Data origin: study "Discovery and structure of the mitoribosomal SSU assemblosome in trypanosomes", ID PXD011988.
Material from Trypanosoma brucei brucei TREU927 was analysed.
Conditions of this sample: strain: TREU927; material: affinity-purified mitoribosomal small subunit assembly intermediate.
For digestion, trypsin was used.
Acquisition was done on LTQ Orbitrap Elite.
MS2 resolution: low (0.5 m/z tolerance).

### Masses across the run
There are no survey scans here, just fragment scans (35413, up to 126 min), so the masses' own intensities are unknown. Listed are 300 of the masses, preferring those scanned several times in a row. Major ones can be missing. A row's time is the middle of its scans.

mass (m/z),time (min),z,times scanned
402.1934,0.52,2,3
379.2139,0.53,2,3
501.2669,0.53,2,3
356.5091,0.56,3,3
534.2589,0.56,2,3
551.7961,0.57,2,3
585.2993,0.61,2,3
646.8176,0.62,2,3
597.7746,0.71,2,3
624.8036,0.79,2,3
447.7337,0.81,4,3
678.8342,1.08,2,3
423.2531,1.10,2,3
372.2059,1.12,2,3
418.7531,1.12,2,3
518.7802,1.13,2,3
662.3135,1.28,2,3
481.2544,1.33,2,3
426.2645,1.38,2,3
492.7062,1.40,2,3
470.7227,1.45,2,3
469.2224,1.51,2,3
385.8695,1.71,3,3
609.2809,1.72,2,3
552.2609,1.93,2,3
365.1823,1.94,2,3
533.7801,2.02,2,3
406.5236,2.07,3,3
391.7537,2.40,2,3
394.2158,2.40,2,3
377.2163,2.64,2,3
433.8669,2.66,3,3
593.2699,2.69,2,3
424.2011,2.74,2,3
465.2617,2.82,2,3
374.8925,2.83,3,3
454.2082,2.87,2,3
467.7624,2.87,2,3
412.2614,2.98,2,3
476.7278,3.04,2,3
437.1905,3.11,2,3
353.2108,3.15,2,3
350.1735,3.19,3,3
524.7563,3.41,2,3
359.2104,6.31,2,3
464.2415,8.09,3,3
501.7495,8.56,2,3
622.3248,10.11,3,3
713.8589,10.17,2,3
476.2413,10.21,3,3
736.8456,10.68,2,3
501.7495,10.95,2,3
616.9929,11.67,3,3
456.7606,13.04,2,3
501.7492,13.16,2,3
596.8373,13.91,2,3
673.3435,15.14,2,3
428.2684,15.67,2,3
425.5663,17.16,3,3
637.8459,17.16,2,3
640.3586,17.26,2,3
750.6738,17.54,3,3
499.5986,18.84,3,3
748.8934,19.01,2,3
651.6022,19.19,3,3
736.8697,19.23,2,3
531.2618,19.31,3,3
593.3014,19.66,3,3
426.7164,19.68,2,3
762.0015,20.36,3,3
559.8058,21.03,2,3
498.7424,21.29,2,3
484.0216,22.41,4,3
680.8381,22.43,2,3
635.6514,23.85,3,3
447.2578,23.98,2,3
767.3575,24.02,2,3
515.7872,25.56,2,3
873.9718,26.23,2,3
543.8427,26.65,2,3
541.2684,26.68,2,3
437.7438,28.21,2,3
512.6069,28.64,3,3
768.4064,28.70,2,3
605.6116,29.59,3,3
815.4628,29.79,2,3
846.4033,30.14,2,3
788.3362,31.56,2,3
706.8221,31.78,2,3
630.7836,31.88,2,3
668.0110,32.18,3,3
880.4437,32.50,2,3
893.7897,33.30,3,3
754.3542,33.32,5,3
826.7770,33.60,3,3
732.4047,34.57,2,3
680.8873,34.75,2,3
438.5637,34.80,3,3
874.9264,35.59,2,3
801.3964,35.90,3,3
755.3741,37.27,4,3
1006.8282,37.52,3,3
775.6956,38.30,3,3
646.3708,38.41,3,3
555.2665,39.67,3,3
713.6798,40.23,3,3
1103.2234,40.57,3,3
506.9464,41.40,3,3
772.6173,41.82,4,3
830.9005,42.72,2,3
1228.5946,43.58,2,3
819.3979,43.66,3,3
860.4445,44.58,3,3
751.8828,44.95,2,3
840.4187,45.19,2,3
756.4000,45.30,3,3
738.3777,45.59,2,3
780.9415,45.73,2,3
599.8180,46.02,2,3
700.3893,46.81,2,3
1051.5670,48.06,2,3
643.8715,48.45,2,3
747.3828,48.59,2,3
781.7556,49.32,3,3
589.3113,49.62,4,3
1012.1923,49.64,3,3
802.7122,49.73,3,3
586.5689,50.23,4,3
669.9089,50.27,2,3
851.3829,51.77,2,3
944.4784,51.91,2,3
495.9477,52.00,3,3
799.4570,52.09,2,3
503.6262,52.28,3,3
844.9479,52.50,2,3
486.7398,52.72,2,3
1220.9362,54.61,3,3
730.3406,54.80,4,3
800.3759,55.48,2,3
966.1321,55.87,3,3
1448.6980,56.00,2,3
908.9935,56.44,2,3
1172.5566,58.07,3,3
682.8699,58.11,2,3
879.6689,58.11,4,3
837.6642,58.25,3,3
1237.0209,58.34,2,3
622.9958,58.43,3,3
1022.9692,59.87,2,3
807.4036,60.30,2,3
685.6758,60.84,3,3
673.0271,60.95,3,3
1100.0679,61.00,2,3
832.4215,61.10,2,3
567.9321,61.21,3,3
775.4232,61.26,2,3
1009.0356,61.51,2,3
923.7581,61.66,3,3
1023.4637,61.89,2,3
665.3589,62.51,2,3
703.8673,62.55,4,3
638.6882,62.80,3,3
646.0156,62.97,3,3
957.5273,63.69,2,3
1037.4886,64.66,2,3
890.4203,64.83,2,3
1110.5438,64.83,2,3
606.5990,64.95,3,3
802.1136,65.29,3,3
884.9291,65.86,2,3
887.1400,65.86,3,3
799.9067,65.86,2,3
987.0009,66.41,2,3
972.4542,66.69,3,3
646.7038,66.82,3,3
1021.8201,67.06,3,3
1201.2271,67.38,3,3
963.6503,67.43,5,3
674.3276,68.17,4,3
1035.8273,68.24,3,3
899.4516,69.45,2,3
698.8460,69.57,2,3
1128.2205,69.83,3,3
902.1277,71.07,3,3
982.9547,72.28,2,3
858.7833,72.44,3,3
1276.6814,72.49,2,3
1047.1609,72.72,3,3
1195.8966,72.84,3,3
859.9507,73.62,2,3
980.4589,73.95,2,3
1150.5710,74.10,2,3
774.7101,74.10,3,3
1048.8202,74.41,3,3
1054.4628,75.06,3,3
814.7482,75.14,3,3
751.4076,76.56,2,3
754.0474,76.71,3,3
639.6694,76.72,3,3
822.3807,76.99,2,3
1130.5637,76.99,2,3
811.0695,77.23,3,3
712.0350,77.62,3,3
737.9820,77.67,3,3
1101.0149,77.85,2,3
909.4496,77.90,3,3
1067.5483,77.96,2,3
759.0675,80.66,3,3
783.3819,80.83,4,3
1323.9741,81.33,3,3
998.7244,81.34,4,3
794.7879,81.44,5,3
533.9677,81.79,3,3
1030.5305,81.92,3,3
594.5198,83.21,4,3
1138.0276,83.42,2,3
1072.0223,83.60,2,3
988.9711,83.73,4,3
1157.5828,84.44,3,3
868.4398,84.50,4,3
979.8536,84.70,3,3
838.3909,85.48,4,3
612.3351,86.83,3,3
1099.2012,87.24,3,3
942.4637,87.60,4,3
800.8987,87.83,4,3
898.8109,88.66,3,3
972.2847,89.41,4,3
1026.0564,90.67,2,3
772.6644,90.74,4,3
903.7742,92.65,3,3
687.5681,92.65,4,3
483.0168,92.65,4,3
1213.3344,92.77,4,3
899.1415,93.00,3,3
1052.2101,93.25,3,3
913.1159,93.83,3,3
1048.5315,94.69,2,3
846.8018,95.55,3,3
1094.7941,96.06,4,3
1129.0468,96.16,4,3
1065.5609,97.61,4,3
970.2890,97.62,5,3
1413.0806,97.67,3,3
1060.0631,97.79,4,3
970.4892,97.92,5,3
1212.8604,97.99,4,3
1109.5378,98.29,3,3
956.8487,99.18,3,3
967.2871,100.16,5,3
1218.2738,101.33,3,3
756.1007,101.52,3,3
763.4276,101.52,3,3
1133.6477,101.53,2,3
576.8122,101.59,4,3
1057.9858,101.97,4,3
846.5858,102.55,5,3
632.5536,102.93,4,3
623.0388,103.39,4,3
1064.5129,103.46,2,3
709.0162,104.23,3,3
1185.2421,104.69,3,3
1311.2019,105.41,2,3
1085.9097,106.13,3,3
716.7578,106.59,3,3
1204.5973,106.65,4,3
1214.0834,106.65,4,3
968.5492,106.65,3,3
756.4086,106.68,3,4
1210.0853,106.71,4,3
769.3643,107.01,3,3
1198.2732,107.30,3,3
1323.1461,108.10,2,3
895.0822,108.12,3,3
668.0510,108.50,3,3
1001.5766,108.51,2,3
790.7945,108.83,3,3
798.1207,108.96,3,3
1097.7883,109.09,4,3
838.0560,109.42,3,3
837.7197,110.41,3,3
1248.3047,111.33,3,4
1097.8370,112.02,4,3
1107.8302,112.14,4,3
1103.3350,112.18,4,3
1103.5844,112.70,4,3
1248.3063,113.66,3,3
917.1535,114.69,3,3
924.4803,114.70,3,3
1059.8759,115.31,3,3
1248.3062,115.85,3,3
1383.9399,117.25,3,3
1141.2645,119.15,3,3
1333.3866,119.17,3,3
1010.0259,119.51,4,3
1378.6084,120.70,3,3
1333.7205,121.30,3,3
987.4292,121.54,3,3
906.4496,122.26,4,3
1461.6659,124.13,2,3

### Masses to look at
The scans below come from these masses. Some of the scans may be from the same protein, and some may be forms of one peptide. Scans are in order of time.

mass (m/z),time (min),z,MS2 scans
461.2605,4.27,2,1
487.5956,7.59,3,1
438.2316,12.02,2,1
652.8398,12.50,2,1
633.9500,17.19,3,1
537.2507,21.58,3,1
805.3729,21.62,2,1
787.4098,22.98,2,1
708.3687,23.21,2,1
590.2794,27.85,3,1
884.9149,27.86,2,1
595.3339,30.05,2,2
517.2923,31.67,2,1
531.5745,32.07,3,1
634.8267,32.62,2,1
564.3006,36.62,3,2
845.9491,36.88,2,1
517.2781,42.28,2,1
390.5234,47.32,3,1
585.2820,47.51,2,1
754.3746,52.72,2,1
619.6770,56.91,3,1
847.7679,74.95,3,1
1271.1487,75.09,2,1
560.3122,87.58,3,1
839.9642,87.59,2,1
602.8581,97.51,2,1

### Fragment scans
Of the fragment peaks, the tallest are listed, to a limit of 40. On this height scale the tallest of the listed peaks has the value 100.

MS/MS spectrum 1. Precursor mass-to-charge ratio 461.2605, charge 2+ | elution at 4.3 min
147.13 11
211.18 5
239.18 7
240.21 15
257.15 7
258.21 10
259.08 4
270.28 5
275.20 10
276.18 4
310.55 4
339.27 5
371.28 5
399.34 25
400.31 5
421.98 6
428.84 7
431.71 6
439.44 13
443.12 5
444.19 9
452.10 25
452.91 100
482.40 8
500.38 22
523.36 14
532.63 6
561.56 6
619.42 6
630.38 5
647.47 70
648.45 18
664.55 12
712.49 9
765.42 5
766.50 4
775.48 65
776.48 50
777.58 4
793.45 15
Fragment assignments: y1 147.13, y2-H2O 257.15, y2-NH3 258.21, b2 270.28, y2 275.20, a3 371.28, b3 399.34, b3 isotope 400.31, precursor-H2O 2+ 452.10, b4-H2O 482.40, b4 500.38, y4 523.36, a5 619.42, b5-NH3 630.38, b5 647.47, b5 isotope 648.45, y6 765.42, b6 775.48
Suggested sequence: RLETFQK - 99%
Source protein: Uncharacterized protein (Tb11.02.3670, Q385I0)

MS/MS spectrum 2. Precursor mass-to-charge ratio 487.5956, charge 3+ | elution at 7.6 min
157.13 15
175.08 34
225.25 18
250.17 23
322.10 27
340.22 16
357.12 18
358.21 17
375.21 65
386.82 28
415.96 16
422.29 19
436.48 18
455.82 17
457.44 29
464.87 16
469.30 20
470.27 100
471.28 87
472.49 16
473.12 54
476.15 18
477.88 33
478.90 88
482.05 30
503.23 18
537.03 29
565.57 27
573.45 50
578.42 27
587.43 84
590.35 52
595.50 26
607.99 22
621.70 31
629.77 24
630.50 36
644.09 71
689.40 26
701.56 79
Fragment assignments: y1-H2O or b2 2+ 157.13, y1 175.08, b4 2+ 250.17, b6 2+ 386.82, b7 2+ 436.48, y4 503.23, b9 2+ 537.03, b10-H2O 2+ 578.42, b10 2+ 587.43, y5 590.35, b11 2+ 644.09, y6 689.40
Suggested sequence: RRGEIC[Carbamidomethyl]VSNTLR - 99%
Source protein: Uncharacterized protein (Tb11.02.3670, Q385I0)

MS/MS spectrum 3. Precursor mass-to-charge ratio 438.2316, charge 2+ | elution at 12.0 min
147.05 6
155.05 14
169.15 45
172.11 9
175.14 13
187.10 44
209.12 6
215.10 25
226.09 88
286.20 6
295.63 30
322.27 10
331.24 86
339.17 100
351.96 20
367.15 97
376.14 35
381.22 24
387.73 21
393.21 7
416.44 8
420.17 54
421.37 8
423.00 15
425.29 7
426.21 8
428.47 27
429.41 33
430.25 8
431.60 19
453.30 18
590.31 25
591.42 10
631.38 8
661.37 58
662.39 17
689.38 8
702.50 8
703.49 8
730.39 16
Fragment assignments: y1 175.14, a2 187.10, b2 215.10, b3 286.20, y4 2+ 295.63, y2 322.27, y5 2+ 331.24, y6 2+ 387.73, precursor-H2O 2+ 429.41, y3 453.30, y4 590.31, y4 isotope 591.42, y5 661.37, y5 isotope 662.39
Suggested sequence: TLAHMFR - 99%
Source protein: Uncharacterized protein (Tb11.02.3670, Q385I0)

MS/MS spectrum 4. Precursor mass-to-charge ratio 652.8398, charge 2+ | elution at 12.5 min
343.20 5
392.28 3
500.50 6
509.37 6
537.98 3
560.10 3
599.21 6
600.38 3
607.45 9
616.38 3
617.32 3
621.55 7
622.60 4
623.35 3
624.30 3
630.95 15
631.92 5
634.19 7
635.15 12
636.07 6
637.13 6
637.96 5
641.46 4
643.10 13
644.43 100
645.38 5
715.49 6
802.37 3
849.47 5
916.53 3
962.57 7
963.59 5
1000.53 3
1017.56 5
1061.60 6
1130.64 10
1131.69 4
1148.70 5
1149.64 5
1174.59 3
Fragment assignments: b3 343.20, b5 616.38, b6 715.49, b7 802.37, y7 849.47, b8 916.53, y8 962.57, y8 isotope 963.59, b9-NH3 1000.53, b9 1017.56, b10 1130.64, y10 1148.70
Suggested sequence: RGEIC[Carbamidomethyl]VSNTLR - 99%
Source protein: Uncharacterized protein (Tb11.02.3670, Q385I0)

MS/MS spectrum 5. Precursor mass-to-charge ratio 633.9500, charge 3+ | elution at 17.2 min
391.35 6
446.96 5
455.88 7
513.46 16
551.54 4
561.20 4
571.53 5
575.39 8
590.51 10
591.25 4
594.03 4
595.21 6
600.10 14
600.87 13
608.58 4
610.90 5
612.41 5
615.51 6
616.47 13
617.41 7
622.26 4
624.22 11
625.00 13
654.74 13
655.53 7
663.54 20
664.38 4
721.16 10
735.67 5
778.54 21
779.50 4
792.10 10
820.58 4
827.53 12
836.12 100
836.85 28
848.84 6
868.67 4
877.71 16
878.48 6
Fragment assignments: y8 2+ 513.46, b5 575.39, y10-H2O 2+ 590.51, y11 2+ 663.54, y12 2+ 721.16, y13 2+ 778.54, y14 2+ 836.12, b15 2+ 877.71
Suggested sequence: TKDDDQGDDESRFPFK - 99%
Source protein: 60S ribosomal protein L5, putative (Tb09.244.2730, Q38CY8)

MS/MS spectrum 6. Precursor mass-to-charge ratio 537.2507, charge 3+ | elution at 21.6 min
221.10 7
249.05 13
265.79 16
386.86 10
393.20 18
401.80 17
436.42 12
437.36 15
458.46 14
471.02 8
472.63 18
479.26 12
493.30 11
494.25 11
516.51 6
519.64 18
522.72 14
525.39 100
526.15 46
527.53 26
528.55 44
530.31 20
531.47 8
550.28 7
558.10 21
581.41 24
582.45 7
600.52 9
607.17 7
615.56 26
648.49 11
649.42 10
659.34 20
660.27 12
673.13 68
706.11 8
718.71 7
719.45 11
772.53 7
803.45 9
Fragment assignments: b2-NH3 or b4 2+ 249.05, y4 2+ 265.79, y6 2+ 386.86, y3 393.20, y7 2+ 437.36, y8 2+ 472.63, b4-NH3 or b13 3+ 479.26, y9 2+ 522.72, y4 530.31, b5-NH3 550.28, y10 2+ 558.10, b11-H2O 2+ 600.52, y11 2+ 615.56, y5 659.34, y12 2+ 673.13, b13 2+ 718.71, y6 772.53
Suggested sequence: QHDDAVATLEHMSR - 99%
Source protein: Uncharacterized protein (Tb11.02.3670, Q385I0)

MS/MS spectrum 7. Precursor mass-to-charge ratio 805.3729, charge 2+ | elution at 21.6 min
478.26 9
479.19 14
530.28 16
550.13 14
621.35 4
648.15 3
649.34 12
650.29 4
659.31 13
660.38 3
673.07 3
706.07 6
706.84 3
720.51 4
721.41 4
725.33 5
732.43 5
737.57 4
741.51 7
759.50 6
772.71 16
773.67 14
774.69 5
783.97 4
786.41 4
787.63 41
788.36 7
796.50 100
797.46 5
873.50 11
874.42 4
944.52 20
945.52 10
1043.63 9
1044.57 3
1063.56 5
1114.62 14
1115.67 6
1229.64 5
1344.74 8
Same neutral mass as scan 6, at another charge and at about the same time. The peaks in common include that scan's y4, y5 and y12 2+.
Fragment assignments: b4-H2O 478.26, b4-NH3 479.19, y4 530.28, b5-NH3 550.13, b6-NH3 649.34, b6-NH3 isotope 650.29, y5 659.31, y5 isotope 660.38, y12 2+ 673.07, y13-H2O 2+ 732.43, y13 2+ 741.51, precursor-H2O 2+ 796.50, y7 873.50, y7 isotope 874.42, y8 944.52, y8 isotope 945.52, y9 1043.63, y9 isotope 1044.57, b10-NH3 1063.56, y10 1114.62, y10 isotope 1115.67, y11 1229.64, y12 1344.74
Suggested sequence: QHDDAVATLEHMSR - 99%
Source protein: Uncharacterized protein (Tb11.02.3670, Q385I0)

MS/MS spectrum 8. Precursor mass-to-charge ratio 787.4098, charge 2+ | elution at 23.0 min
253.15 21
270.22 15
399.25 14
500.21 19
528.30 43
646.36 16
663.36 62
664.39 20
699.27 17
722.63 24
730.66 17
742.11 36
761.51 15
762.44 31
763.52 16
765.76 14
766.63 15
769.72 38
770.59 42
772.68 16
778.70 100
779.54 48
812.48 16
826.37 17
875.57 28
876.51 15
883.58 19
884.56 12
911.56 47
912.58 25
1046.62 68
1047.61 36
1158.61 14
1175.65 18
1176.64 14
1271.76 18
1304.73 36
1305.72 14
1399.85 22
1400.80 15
Fragment assignments: b2-NH3 253.15, b2 270.22, b3 399.25, b4 528.30, y5-NH3 646.36, y5 663.36, y5 isotope 664.39, b6 699.27, y6 762.44, y6 isotope 763.52, precursor-H2O 2+ 778.70, b7 812.48, y7 875.57, y7 isotope 876.51, a8 883.58, b8 911.56, b8 isotope 912.58, y9 1046.62, y9 isotope 1047.61, b10 1158.61, y10 1175.65, y10 isotope 1176.64, b11 1271.76, y11 1304.73, y11 isotope 1305.72, b12 1399.85, b12 isotope 1400.80
Suggested sequence: LREEGNLVSC[Carbamidomethyl]LQR - 99%
Source protein: Uncharacterized protein (Tb11.02.3670, Q385I0)

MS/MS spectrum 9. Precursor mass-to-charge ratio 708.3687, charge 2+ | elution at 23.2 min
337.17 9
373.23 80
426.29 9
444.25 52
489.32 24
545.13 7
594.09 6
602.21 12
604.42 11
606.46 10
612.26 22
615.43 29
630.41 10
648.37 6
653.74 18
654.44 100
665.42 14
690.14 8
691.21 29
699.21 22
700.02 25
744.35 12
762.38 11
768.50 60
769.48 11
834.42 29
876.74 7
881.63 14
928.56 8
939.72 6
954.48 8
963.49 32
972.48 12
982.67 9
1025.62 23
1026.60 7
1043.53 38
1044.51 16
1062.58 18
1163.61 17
Fragment assignments: y3 373.23, y4-H2O 426.29, y4 444.25, y11-H2O 2+ 606.46, y11 2+ 615.43, b6 648.37, y6 654.44, precursor-H2O 2+ 699.21, b7-H2O 744.35, b7 762.38, y7 768.50, y7 isotope 769.48, y8 881.63, b9-H2O 954.48, b9 972.48, y9 982.67, b10-H2O 1025.62, b10 1043.53, b10 isotope 1044.51
Suggested sequence: SVSC[Carbamidomethyl]TINPIAPTR - 99%
Source protein: Uncharacterized protein (Tb11.02.3670, Q385I0)

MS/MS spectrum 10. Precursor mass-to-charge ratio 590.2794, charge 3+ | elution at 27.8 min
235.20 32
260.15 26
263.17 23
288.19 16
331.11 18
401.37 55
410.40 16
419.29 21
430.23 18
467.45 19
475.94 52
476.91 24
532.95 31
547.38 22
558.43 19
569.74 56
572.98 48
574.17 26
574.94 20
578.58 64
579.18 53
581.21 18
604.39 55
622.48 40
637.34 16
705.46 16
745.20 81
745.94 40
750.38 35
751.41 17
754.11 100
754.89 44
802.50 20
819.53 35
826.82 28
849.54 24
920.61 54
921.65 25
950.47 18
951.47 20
Fragment assignments: a2 235.20, b2 263.17, y2 288.19, y3 419.29, y8 2+ or b8 2+ 475.94, b9 2+ 532.95, y4 547.38, y5 604.39, y6 705.46, y13 2+ 754.11, y7 or b7 819.53, b8 or y8 950.47
Suggested sequence: VYFNHSAMNTGQMLR - 99%
Source protein: Uncharacterized protein (Tb11.02.3670, Q385I0)

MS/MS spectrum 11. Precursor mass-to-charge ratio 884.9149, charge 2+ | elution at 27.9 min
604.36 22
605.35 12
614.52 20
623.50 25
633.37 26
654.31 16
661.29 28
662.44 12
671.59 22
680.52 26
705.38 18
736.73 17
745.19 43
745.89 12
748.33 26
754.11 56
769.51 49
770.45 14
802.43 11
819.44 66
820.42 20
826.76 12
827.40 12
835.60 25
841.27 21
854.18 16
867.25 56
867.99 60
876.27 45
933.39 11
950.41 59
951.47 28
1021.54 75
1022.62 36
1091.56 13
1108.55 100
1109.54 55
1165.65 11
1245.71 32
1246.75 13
Same neutral mass as scan 10, at another charge and at about the same time. Shared peaks include that scan's y5, y6 and y13 2+.
Fragment assignments: y5 604.36, y5 isotope 605.35, y11 2+ 623.50, a5 633.37, b5 661.29, b5 isotope 662.44, y12 2+ 680.52, y6 705.38, b6 748.33, y13 2+ 754.11, y7-NH3 or b7-NH3 802.43, y7 819.44, y7 isotope 820.42, y14 2+ 835.60, precursor-H2O 2+ 876.27, b8-NH3 933.39, y8 or b8 950.41, y9 1021.54, y9 isotope 1022.62, y10-NH3 1091.56, y10 1108.55, y10 isotope 1109.54, b10 1165.65, y11 1245.71, y11 isotope 1246.75
Suggested sequence: VYFNHSAMNTGQMLR - 99%
Source protein: Uncharacterized protein (Tb11.02.3670, Q385I0)

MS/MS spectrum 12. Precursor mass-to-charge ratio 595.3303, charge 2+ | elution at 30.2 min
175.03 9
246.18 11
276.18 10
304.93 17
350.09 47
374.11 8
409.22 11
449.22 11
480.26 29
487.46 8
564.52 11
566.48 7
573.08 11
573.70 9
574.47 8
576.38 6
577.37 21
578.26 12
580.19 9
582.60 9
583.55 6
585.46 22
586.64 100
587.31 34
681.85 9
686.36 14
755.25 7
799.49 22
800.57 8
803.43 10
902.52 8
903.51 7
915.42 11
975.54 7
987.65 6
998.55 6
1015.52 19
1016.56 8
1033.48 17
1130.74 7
Fragment assignments: y1 175.03, y3-NH3 374.11, precursor-H2O 2+ 586.64, precursor-NH3 2+ 587.31, b5 686.36, b6 799.49, b6 isotope 800.57, y6 803.43, y7 902.52, a8 987.65, b8-NH3 998.55, b8 1015.52, y8 1033.48
Suggested sequence: RMVWIISER - 99%
Source protein: Uncharacterized protein (Tb11.02.3670, Q385I0)

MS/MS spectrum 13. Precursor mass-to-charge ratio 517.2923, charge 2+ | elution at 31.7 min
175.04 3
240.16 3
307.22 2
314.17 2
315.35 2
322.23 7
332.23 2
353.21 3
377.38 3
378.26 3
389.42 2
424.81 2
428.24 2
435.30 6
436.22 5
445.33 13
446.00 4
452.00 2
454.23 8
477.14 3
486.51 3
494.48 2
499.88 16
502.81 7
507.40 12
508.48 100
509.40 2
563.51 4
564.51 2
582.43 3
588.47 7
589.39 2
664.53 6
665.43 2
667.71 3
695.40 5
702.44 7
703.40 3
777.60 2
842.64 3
Fragment assignments: y1 175.04, b2-NH3 240.16, y2 322.23, b3-NH3 353.21, y6 2+ 389.42, y3 435.30, b4-NH3 454.23, precursor-H2O 2+ 508.48, y4 563.51, y4 isotope 564.51, b5-NH3 582.43, y5 664.53, y5 isotope 665.43, b6-NH3 695.40
Suggested sequence: QQLTQLFR - 95%
Source protein: Uncharacterized protein (Tb11.02.3670, Q385I0)

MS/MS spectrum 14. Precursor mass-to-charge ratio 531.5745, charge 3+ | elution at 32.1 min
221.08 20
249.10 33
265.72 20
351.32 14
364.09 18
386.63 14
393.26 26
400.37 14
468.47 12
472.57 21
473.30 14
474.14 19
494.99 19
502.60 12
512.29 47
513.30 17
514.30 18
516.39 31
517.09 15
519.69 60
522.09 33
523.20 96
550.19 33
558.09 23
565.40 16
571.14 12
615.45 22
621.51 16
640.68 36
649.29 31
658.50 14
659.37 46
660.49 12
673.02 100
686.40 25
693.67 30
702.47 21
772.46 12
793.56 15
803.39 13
Against scan 6, this peptide measures about 17.03 Da lighter. Recurring here: scan 6's y3, y4 2+, y5, y6, y10 2+, y11 2+ and y12 2+.
Fragment assignments: a2 221.08, b2 249.10, y4 2+ 265.72, b3 364.09, y3 393.26, y4-H2O 512.29, y4-H2O isotope 513.30, y9 2+ 522.09, b10-H2O 2+ 523.20, b5 550.19, y10 2+ 558.09, y11 2+ 615.45, b6 649.29, y5 659.37, y5 isotope 660.49, y12 2+ 673.02, y6 772.46, b8-H2O 803.39
Suggested sequence: [Gln->pyro-Glu]-QHDDAVATLEHMSR - 99%
Source protein: Uncharacterized protein (Tb11.02.3670, Q385I0)

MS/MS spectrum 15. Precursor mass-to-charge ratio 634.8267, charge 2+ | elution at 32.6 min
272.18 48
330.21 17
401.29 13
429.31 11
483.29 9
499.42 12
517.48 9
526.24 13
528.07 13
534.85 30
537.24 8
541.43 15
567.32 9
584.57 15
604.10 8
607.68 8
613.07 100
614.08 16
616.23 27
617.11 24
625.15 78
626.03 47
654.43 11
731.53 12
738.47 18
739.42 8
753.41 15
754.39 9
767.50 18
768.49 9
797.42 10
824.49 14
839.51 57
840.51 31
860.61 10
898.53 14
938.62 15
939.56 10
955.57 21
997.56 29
Fragment assignments: y2 272.18, y7 2+ 401.29, y4-NH3 483.29, y10 2+ 534.85, y8 898.53, y9 955.57, b10 997.56
Suggested sequence: SLIGPDGEIDPR - 75%
Source protein: Uncharacterized protein (Tb11.02.3670, Q385I0), if the peptide is right

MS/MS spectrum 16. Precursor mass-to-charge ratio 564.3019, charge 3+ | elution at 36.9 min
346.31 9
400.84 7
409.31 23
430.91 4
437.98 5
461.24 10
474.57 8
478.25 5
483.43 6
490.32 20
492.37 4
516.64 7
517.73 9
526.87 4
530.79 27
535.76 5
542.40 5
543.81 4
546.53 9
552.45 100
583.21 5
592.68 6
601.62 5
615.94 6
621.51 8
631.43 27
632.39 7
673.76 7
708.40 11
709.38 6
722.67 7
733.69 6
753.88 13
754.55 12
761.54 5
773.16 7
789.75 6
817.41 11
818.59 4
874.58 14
Fragment assignments: y3 346.31, y7 2+ 409.31, b9 2+ 437.98, y4 461.24, b10 2+ 530.79, y5-H2O 542.40, b12 2+ 615.94, y11 2+ 621.51, y6 631.43, y6 isotope 632.39, y14 2+ 753.88, b8 761.54, b15 2+ 773.16, y7 817.41, y7 isotope 818.59, b9 874.58
Suggested sequence: LAGAHPDVLWAVDAQK - 99%
Source protein: Uncharacterized protein (Tb11.02.3670, Q385I0)

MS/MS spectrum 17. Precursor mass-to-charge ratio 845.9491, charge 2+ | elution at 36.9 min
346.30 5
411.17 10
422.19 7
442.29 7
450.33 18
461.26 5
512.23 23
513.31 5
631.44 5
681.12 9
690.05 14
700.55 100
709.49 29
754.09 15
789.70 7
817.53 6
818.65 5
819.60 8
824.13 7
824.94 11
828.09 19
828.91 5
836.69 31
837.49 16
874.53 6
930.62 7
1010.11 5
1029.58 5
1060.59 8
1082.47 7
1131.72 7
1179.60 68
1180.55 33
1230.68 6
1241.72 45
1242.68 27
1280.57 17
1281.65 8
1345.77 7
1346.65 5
The same neutral mass as scan 16, in a different charge state and at about the same time. Recurring here: scan 16's b9, y3, y4, y6, y7 and y14 2+.
Fragment assignments: y3 346.30, a5 422.19, b5 450.33, y4 461.26, y6 631.44, y12-H2O 2+ 681.12, y12 2+ 690.05, y14 2+ 754.09, y15 2+ 789.70, y7 817.53, precursor-H2O 2+ 836.69, b9 874.53, y8 930.62, y9 1029.58, b10 1060.59, b11 1131.72, b12 1230.68, y11 1241.72, y11 isotope 1242.68, b13 1345.77, b13 isotope 1346.65
Suggested sequence: LAGAHPDVLWAVDAQK - 99%
Source protein: Uncharacterized protein (Tb11.02.3670, Q385I0)

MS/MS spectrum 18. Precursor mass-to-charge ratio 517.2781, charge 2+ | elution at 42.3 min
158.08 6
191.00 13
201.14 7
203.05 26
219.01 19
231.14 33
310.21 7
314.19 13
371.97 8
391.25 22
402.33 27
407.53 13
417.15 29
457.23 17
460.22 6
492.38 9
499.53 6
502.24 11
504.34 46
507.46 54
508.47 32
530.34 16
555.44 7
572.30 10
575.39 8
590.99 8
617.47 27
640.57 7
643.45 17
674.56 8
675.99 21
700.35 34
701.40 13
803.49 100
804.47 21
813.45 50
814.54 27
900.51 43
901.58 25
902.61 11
Against scan 12, the neutral mass is about 156.10 Da lighter. Recurring here: scan 12's y6. Shifted by that mass: that scan's b5 to 530.34 (b4 here), b6 to 643.45 (b5 here).
Fragment assignments: y1-NH3 158.08, a2 203.05, b2 231.14, y3 391.25, y6 2+ 402.33, b3 417.15, y4 504.34, b4 530.34, y5 617.47, b5 643.45, y6 803.49, y6 isotope 804.47
Suggested sequence: MVWIISER - 99%
Source protein: Uncharacterized protein (Tb11.02.3670, Q385I0)

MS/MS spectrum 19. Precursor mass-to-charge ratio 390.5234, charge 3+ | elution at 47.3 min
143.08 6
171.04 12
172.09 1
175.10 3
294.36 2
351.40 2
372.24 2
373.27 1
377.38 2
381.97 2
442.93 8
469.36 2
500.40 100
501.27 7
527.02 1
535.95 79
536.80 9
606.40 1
Fragment assignments: a2 143.08, b2 171.04, y1 175.10, y5 2+ 377.38, y6 2+ 442.93, y7 2+ 500.40, y8 2+ 535.95, y4 606.40
Suggested sequence: VADMFHFFR - 99%
Source protein: Uncharacterized protein (Tb11.02.3670, Q385I0)

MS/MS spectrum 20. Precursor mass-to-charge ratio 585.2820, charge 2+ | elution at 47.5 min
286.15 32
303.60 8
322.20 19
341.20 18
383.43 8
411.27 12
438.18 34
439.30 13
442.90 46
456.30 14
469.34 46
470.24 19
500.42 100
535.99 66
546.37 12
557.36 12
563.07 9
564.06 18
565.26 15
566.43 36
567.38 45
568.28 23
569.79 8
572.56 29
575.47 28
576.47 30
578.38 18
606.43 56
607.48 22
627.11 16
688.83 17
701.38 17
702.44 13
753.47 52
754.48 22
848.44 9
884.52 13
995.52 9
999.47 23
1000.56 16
The same neutral mass as scan 19, in a different charge state and at about the same time. Shared peaks include that scan's y4, y6 2+, y7 2+ and y8 2+.
Fragment assignments: b3 286.15, y4 2+ 303.60, y2 322.20, y6 2+ 442.90, y3 469.34, y3 isotope 470.24, y7 2+ 500.42, y8 2+ 535.99, b5-H2O 546.37, precursor-H2O 2+ 576.47, y4 606.43, y4 isotope 607.48, b6 701.38, y5 753.47, y5 isotope 754.48, b7 848.44, y6 884.52, b8 995.52, y7 999.47, y7 isotope 1000.56
Suggested sequence: VADMFHFFR - 99%
Source protein: Uncharacterized protein (Tb11.02.3670, Q385I0)

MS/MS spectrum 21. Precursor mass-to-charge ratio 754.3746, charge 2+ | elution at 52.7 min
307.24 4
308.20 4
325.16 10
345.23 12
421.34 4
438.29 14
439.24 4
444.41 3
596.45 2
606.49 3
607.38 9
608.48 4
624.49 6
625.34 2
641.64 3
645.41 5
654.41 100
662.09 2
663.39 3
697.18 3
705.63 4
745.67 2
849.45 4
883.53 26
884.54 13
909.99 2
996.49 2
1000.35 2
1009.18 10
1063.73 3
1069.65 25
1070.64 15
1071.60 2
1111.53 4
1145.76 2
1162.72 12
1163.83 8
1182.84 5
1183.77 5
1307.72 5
Fragment assignments: y11 2+ 654.41, y5 663.39, y7 849.45, y8 996.49, y9 1111.53, y11 1307.72
Suggested sequence: SIPVDFSVDTNWK - 90%
Source protein: Uncharacterized protein (Tb11.02.3670, Q385I0)

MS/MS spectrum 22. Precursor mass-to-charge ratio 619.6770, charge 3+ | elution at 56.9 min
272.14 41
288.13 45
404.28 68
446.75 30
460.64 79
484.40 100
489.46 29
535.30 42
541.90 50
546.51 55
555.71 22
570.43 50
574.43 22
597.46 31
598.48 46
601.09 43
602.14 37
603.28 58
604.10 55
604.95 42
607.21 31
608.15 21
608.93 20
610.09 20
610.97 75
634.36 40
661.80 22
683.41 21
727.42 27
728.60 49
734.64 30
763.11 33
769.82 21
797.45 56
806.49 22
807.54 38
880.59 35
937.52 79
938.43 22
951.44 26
Fragment assignments: y4 404.28, b10 2+ 489.46, y5 535.30, y6 634.36, b13 2+ 661.80, b14 2+ 727.42, b15 2+ 763.11, b16 2+ or y16-H2O 2+ 806.49, b8 807.54, y8 880.59, y9 937.52, y9 isotope 938.43
Suggested sequence: LNRLPAAALGDMVMASVK - 99%
Source protein: 60S ribosomal protein L23, putative (Tb09.211.2630, Q38DP2)

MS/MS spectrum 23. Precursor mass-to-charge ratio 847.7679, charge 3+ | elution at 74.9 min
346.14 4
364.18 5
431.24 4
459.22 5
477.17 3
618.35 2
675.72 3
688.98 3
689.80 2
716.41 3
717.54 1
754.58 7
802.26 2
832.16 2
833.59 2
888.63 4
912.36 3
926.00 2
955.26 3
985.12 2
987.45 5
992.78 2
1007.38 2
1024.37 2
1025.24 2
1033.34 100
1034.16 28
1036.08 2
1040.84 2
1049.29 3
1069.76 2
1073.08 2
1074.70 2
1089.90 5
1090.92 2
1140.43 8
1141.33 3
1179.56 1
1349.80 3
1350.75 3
Fragment assignments: b3-H2O 346.14, b3 364.18, b4-H2O 459.22, b4 477.17, y11 2+ 675.72, y15 2+ 912.36, y18 2+ 1033.34, y19 2+ 1089.90, y20 2+ 1140.43, y11 1349.80, y11 isotope 1350.75
Suggested sequence: FDTLPSGVVYIPWDVDFDSIKK - 60%
Source protein: Uncharacterized protein (Tb11.02.3670, Q385I0), if the peptide is right

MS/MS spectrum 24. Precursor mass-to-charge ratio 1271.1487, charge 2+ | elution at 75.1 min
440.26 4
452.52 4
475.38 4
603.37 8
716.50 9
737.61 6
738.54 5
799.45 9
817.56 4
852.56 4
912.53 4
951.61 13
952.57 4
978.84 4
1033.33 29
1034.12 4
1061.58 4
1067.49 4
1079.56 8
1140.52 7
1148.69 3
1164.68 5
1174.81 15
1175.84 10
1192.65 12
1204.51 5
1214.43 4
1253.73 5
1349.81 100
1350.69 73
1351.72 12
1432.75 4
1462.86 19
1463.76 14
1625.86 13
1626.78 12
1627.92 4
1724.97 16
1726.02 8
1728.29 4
Fragment assignments: y4 475.38, y6 737.61, b8-H2O 799.45, b8 817.56, y7 852.56, y15 2+ 912.53, y8 951.61, y8 isotope 952.57, y18 2+ 1033.33, b10-H2O 1061.58, b10 1079.56, a11 1164.68, b11-H2O 1174.81, b11-H2O isotope 1175.84, b11 1192.65, y11 1349.81, y11 isotope 1350.69, y12 1462.86, y12 isotope 1463.76, y13 1625.86, y13 isotope 1626.78, y14 1724.97, y14 isotope 1726.02
Suggested sequence: FDTLPSGVVYIPWDVDFDSIKK - 99%
Source protein: Uncharacterized protein (Tb11.02.3670, Q385I0)

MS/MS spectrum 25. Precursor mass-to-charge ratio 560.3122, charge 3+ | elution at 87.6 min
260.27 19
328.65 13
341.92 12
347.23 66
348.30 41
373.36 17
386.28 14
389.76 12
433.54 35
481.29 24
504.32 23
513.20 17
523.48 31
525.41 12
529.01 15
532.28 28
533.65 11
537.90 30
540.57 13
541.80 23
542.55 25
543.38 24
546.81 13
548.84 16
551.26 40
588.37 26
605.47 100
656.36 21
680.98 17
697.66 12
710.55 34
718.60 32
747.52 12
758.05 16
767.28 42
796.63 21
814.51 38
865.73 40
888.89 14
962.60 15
Fragment assignments: y2 260.27, y3 373.36, y7 2+ 433.54, b9 2+ 481.29, y4 504.32, b5-H2O 525.41, b10-H2O 2+ 529.01, b10 2+ 537.90, b11 2+ or y5-NH3 588.37, y5 605.47, b6 656.36, b13 2+ 710.55, y6 718.60, y13 2+ 747.52, b14-H2O 2+ 758.05, b14 2+ 767.28, b8 814.51, y7 865.73
Suggested sequence: ANQTQLSAFLTMLLK - 99%
Source protein: Uncharacterized protein (Tb11.02.3670, Q385I0)

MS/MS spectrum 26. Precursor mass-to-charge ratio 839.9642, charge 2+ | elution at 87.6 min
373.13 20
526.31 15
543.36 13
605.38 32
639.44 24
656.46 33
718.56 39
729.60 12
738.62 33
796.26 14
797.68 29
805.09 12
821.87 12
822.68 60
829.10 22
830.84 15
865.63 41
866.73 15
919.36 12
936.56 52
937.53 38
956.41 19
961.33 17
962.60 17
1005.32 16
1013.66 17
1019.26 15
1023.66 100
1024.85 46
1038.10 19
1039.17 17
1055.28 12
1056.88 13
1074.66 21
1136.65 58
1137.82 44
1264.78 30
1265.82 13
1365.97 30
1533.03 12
The same neutral mass as scan 25, in a different charge state and at about the same time. Shared peaks include that scan's b6, y3, y5, y6 and y7.
Fragment assignments: y3 373.13, b5-NH3 526.31, b5 543.36, y5 605.38, b6-NH3 639.44, b6 656.46, y6 718.56, y13-H2O 2+ 738.62, precursor-H2O 2+ 830.84, y7 865.63, y7 isotope 866.73, y8 936.56, y8 isotope 937.53, b9 961.33, y9 1023.66, y9 isotope 1024.85, b10 1074.66, y10 1136.65, y10 isotope 1137.82, y11 1264.78, y11 isotope 1265.82, y12 1365.97, b14 1533.03
Suggested sequence: ANQTQLSAFLTMLLK - 99%
Source protein: Uncharacterized protein (Tb11.02.3670, Q385I0)

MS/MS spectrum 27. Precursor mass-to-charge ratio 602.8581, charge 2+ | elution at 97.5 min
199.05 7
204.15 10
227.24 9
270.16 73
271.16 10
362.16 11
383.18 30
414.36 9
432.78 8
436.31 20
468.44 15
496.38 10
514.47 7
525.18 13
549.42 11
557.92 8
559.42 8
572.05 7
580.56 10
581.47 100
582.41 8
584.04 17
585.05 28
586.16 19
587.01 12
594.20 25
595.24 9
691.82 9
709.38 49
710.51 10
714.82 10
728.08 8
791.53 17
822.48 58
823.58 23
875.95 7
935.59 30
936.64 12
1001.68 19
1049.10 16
Fragment assignments: nothing assigned
Suggested sequence: not identified

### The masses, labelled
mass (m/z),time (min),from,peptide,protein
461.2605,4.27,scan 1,RLETFQK,Uncharacterized protein (Q385I0)
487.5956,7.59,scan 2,RRGEIC[Carbamidomethyl]VSNTLR,Uncharacterized protein (Q385I0)
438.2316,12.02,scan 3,TLAHMFR,Uncharacterized protein (Q385I0)
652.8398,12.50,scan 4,RGEIC[Carbamidomethyl]VSNTLR,Uncharacterized protein (Q385I0)
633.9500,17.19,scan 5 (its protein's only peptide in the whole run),TKDDDQGDDESRFPFK,"60S ribosomal protein L5, putative (Q38CY8) (rests on one peptide)"
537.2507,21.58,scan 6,QHDDAVATLEHMSR,Uncharacterized protein (Q385I0)
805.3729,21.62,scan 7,QHDDAVATLEHMSR,Uncharacterized protein (Q385I0)
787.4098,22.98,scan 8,LREEGNLVSC[Carbamidomethyl]LQR,Uncharacterized protein (Q385I0)
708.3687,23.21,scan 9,SVSC[Carbamidomethyl]TINPIAPTR,Uncharacterized protein (Q385I0)
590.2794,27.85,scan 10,VYFNHSAMNTGQMLR,Uncharacterized protein (Q385I0)
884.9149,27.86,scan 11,VYFNHSAMNTGQMLR,Uncharacterized protein (Q385I0)
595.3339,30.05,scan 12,RMVWIISER,Uncharacterized protein (Q385I0)
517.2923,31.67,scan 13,QQLTQLFR,Uncharacterized protein (Q385I0)
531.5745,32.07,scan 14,[Gln->pyro-Glu]-QHDDAVATLEHMSR,Uncharacterized protein (Q385I0)
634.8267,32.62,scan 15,SLIGPDGEIDPR (uncertain),"Uncharacterized protein (Q385I0), if the peptide is right"
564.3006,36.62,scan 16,LAGAHPDVLWAVDAQK,Uncharacterized protein (Q385I0)
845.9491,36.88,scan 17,LAGAHPDVLWAVDAQK,Uncharacterized protein (Q385I0)
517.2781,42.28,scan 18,MVWIISER,Uncharacterized protein (Q385I0)
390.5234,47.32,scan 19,VADMFHFFR,Uncharacterized protein (Q385I0)
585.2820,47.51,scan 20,VADMFHFFR,Uncharacterized protein (Q385I0)
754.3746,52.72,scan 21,SIPVDFSVDTNWK,Uncharacterized protein (Q385I0)
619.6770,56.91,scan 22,LNRLPAAALGDMVMASVK,"60S ribosomal protein L23, putative (Q38DP2)"
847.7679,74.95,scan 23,FDTLPSGVVYIPWDVDFDSIKK (uncertain),"Uncharacterized protein (Q385I0), if the peptide is right"
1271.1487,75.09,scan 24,FDTLPSGVVYIPWDVDFDSIKK,Uncharacterized protein (Q385I0)
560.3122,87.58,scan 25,ANQTQLSAFLTMLLK,Uncharacterized protein (Q385I0)
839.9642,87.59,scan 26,ANQTQLSAFLTMLLK,Uncharacterized protein (Q385I0)
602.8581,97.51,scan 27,unassigned,-

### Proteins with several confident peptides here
- Scans 1, 2, 3, 4, 6, 7, 8, 9, 10, 11, 12, 13, 14, 16, 17, 18, 19, 20, 21, 24, 25 and 26: 16 peptides of Uncharacterized protein (Tb11.02.3670, Q385I0). These scans cover residues 13-19, 23-38, 95-107, 111-118, 339-347, 391-402, 421-435, 443-489, 496-510 and 521-551 of its 557 residues. Scans 15 and 23 may belong here too.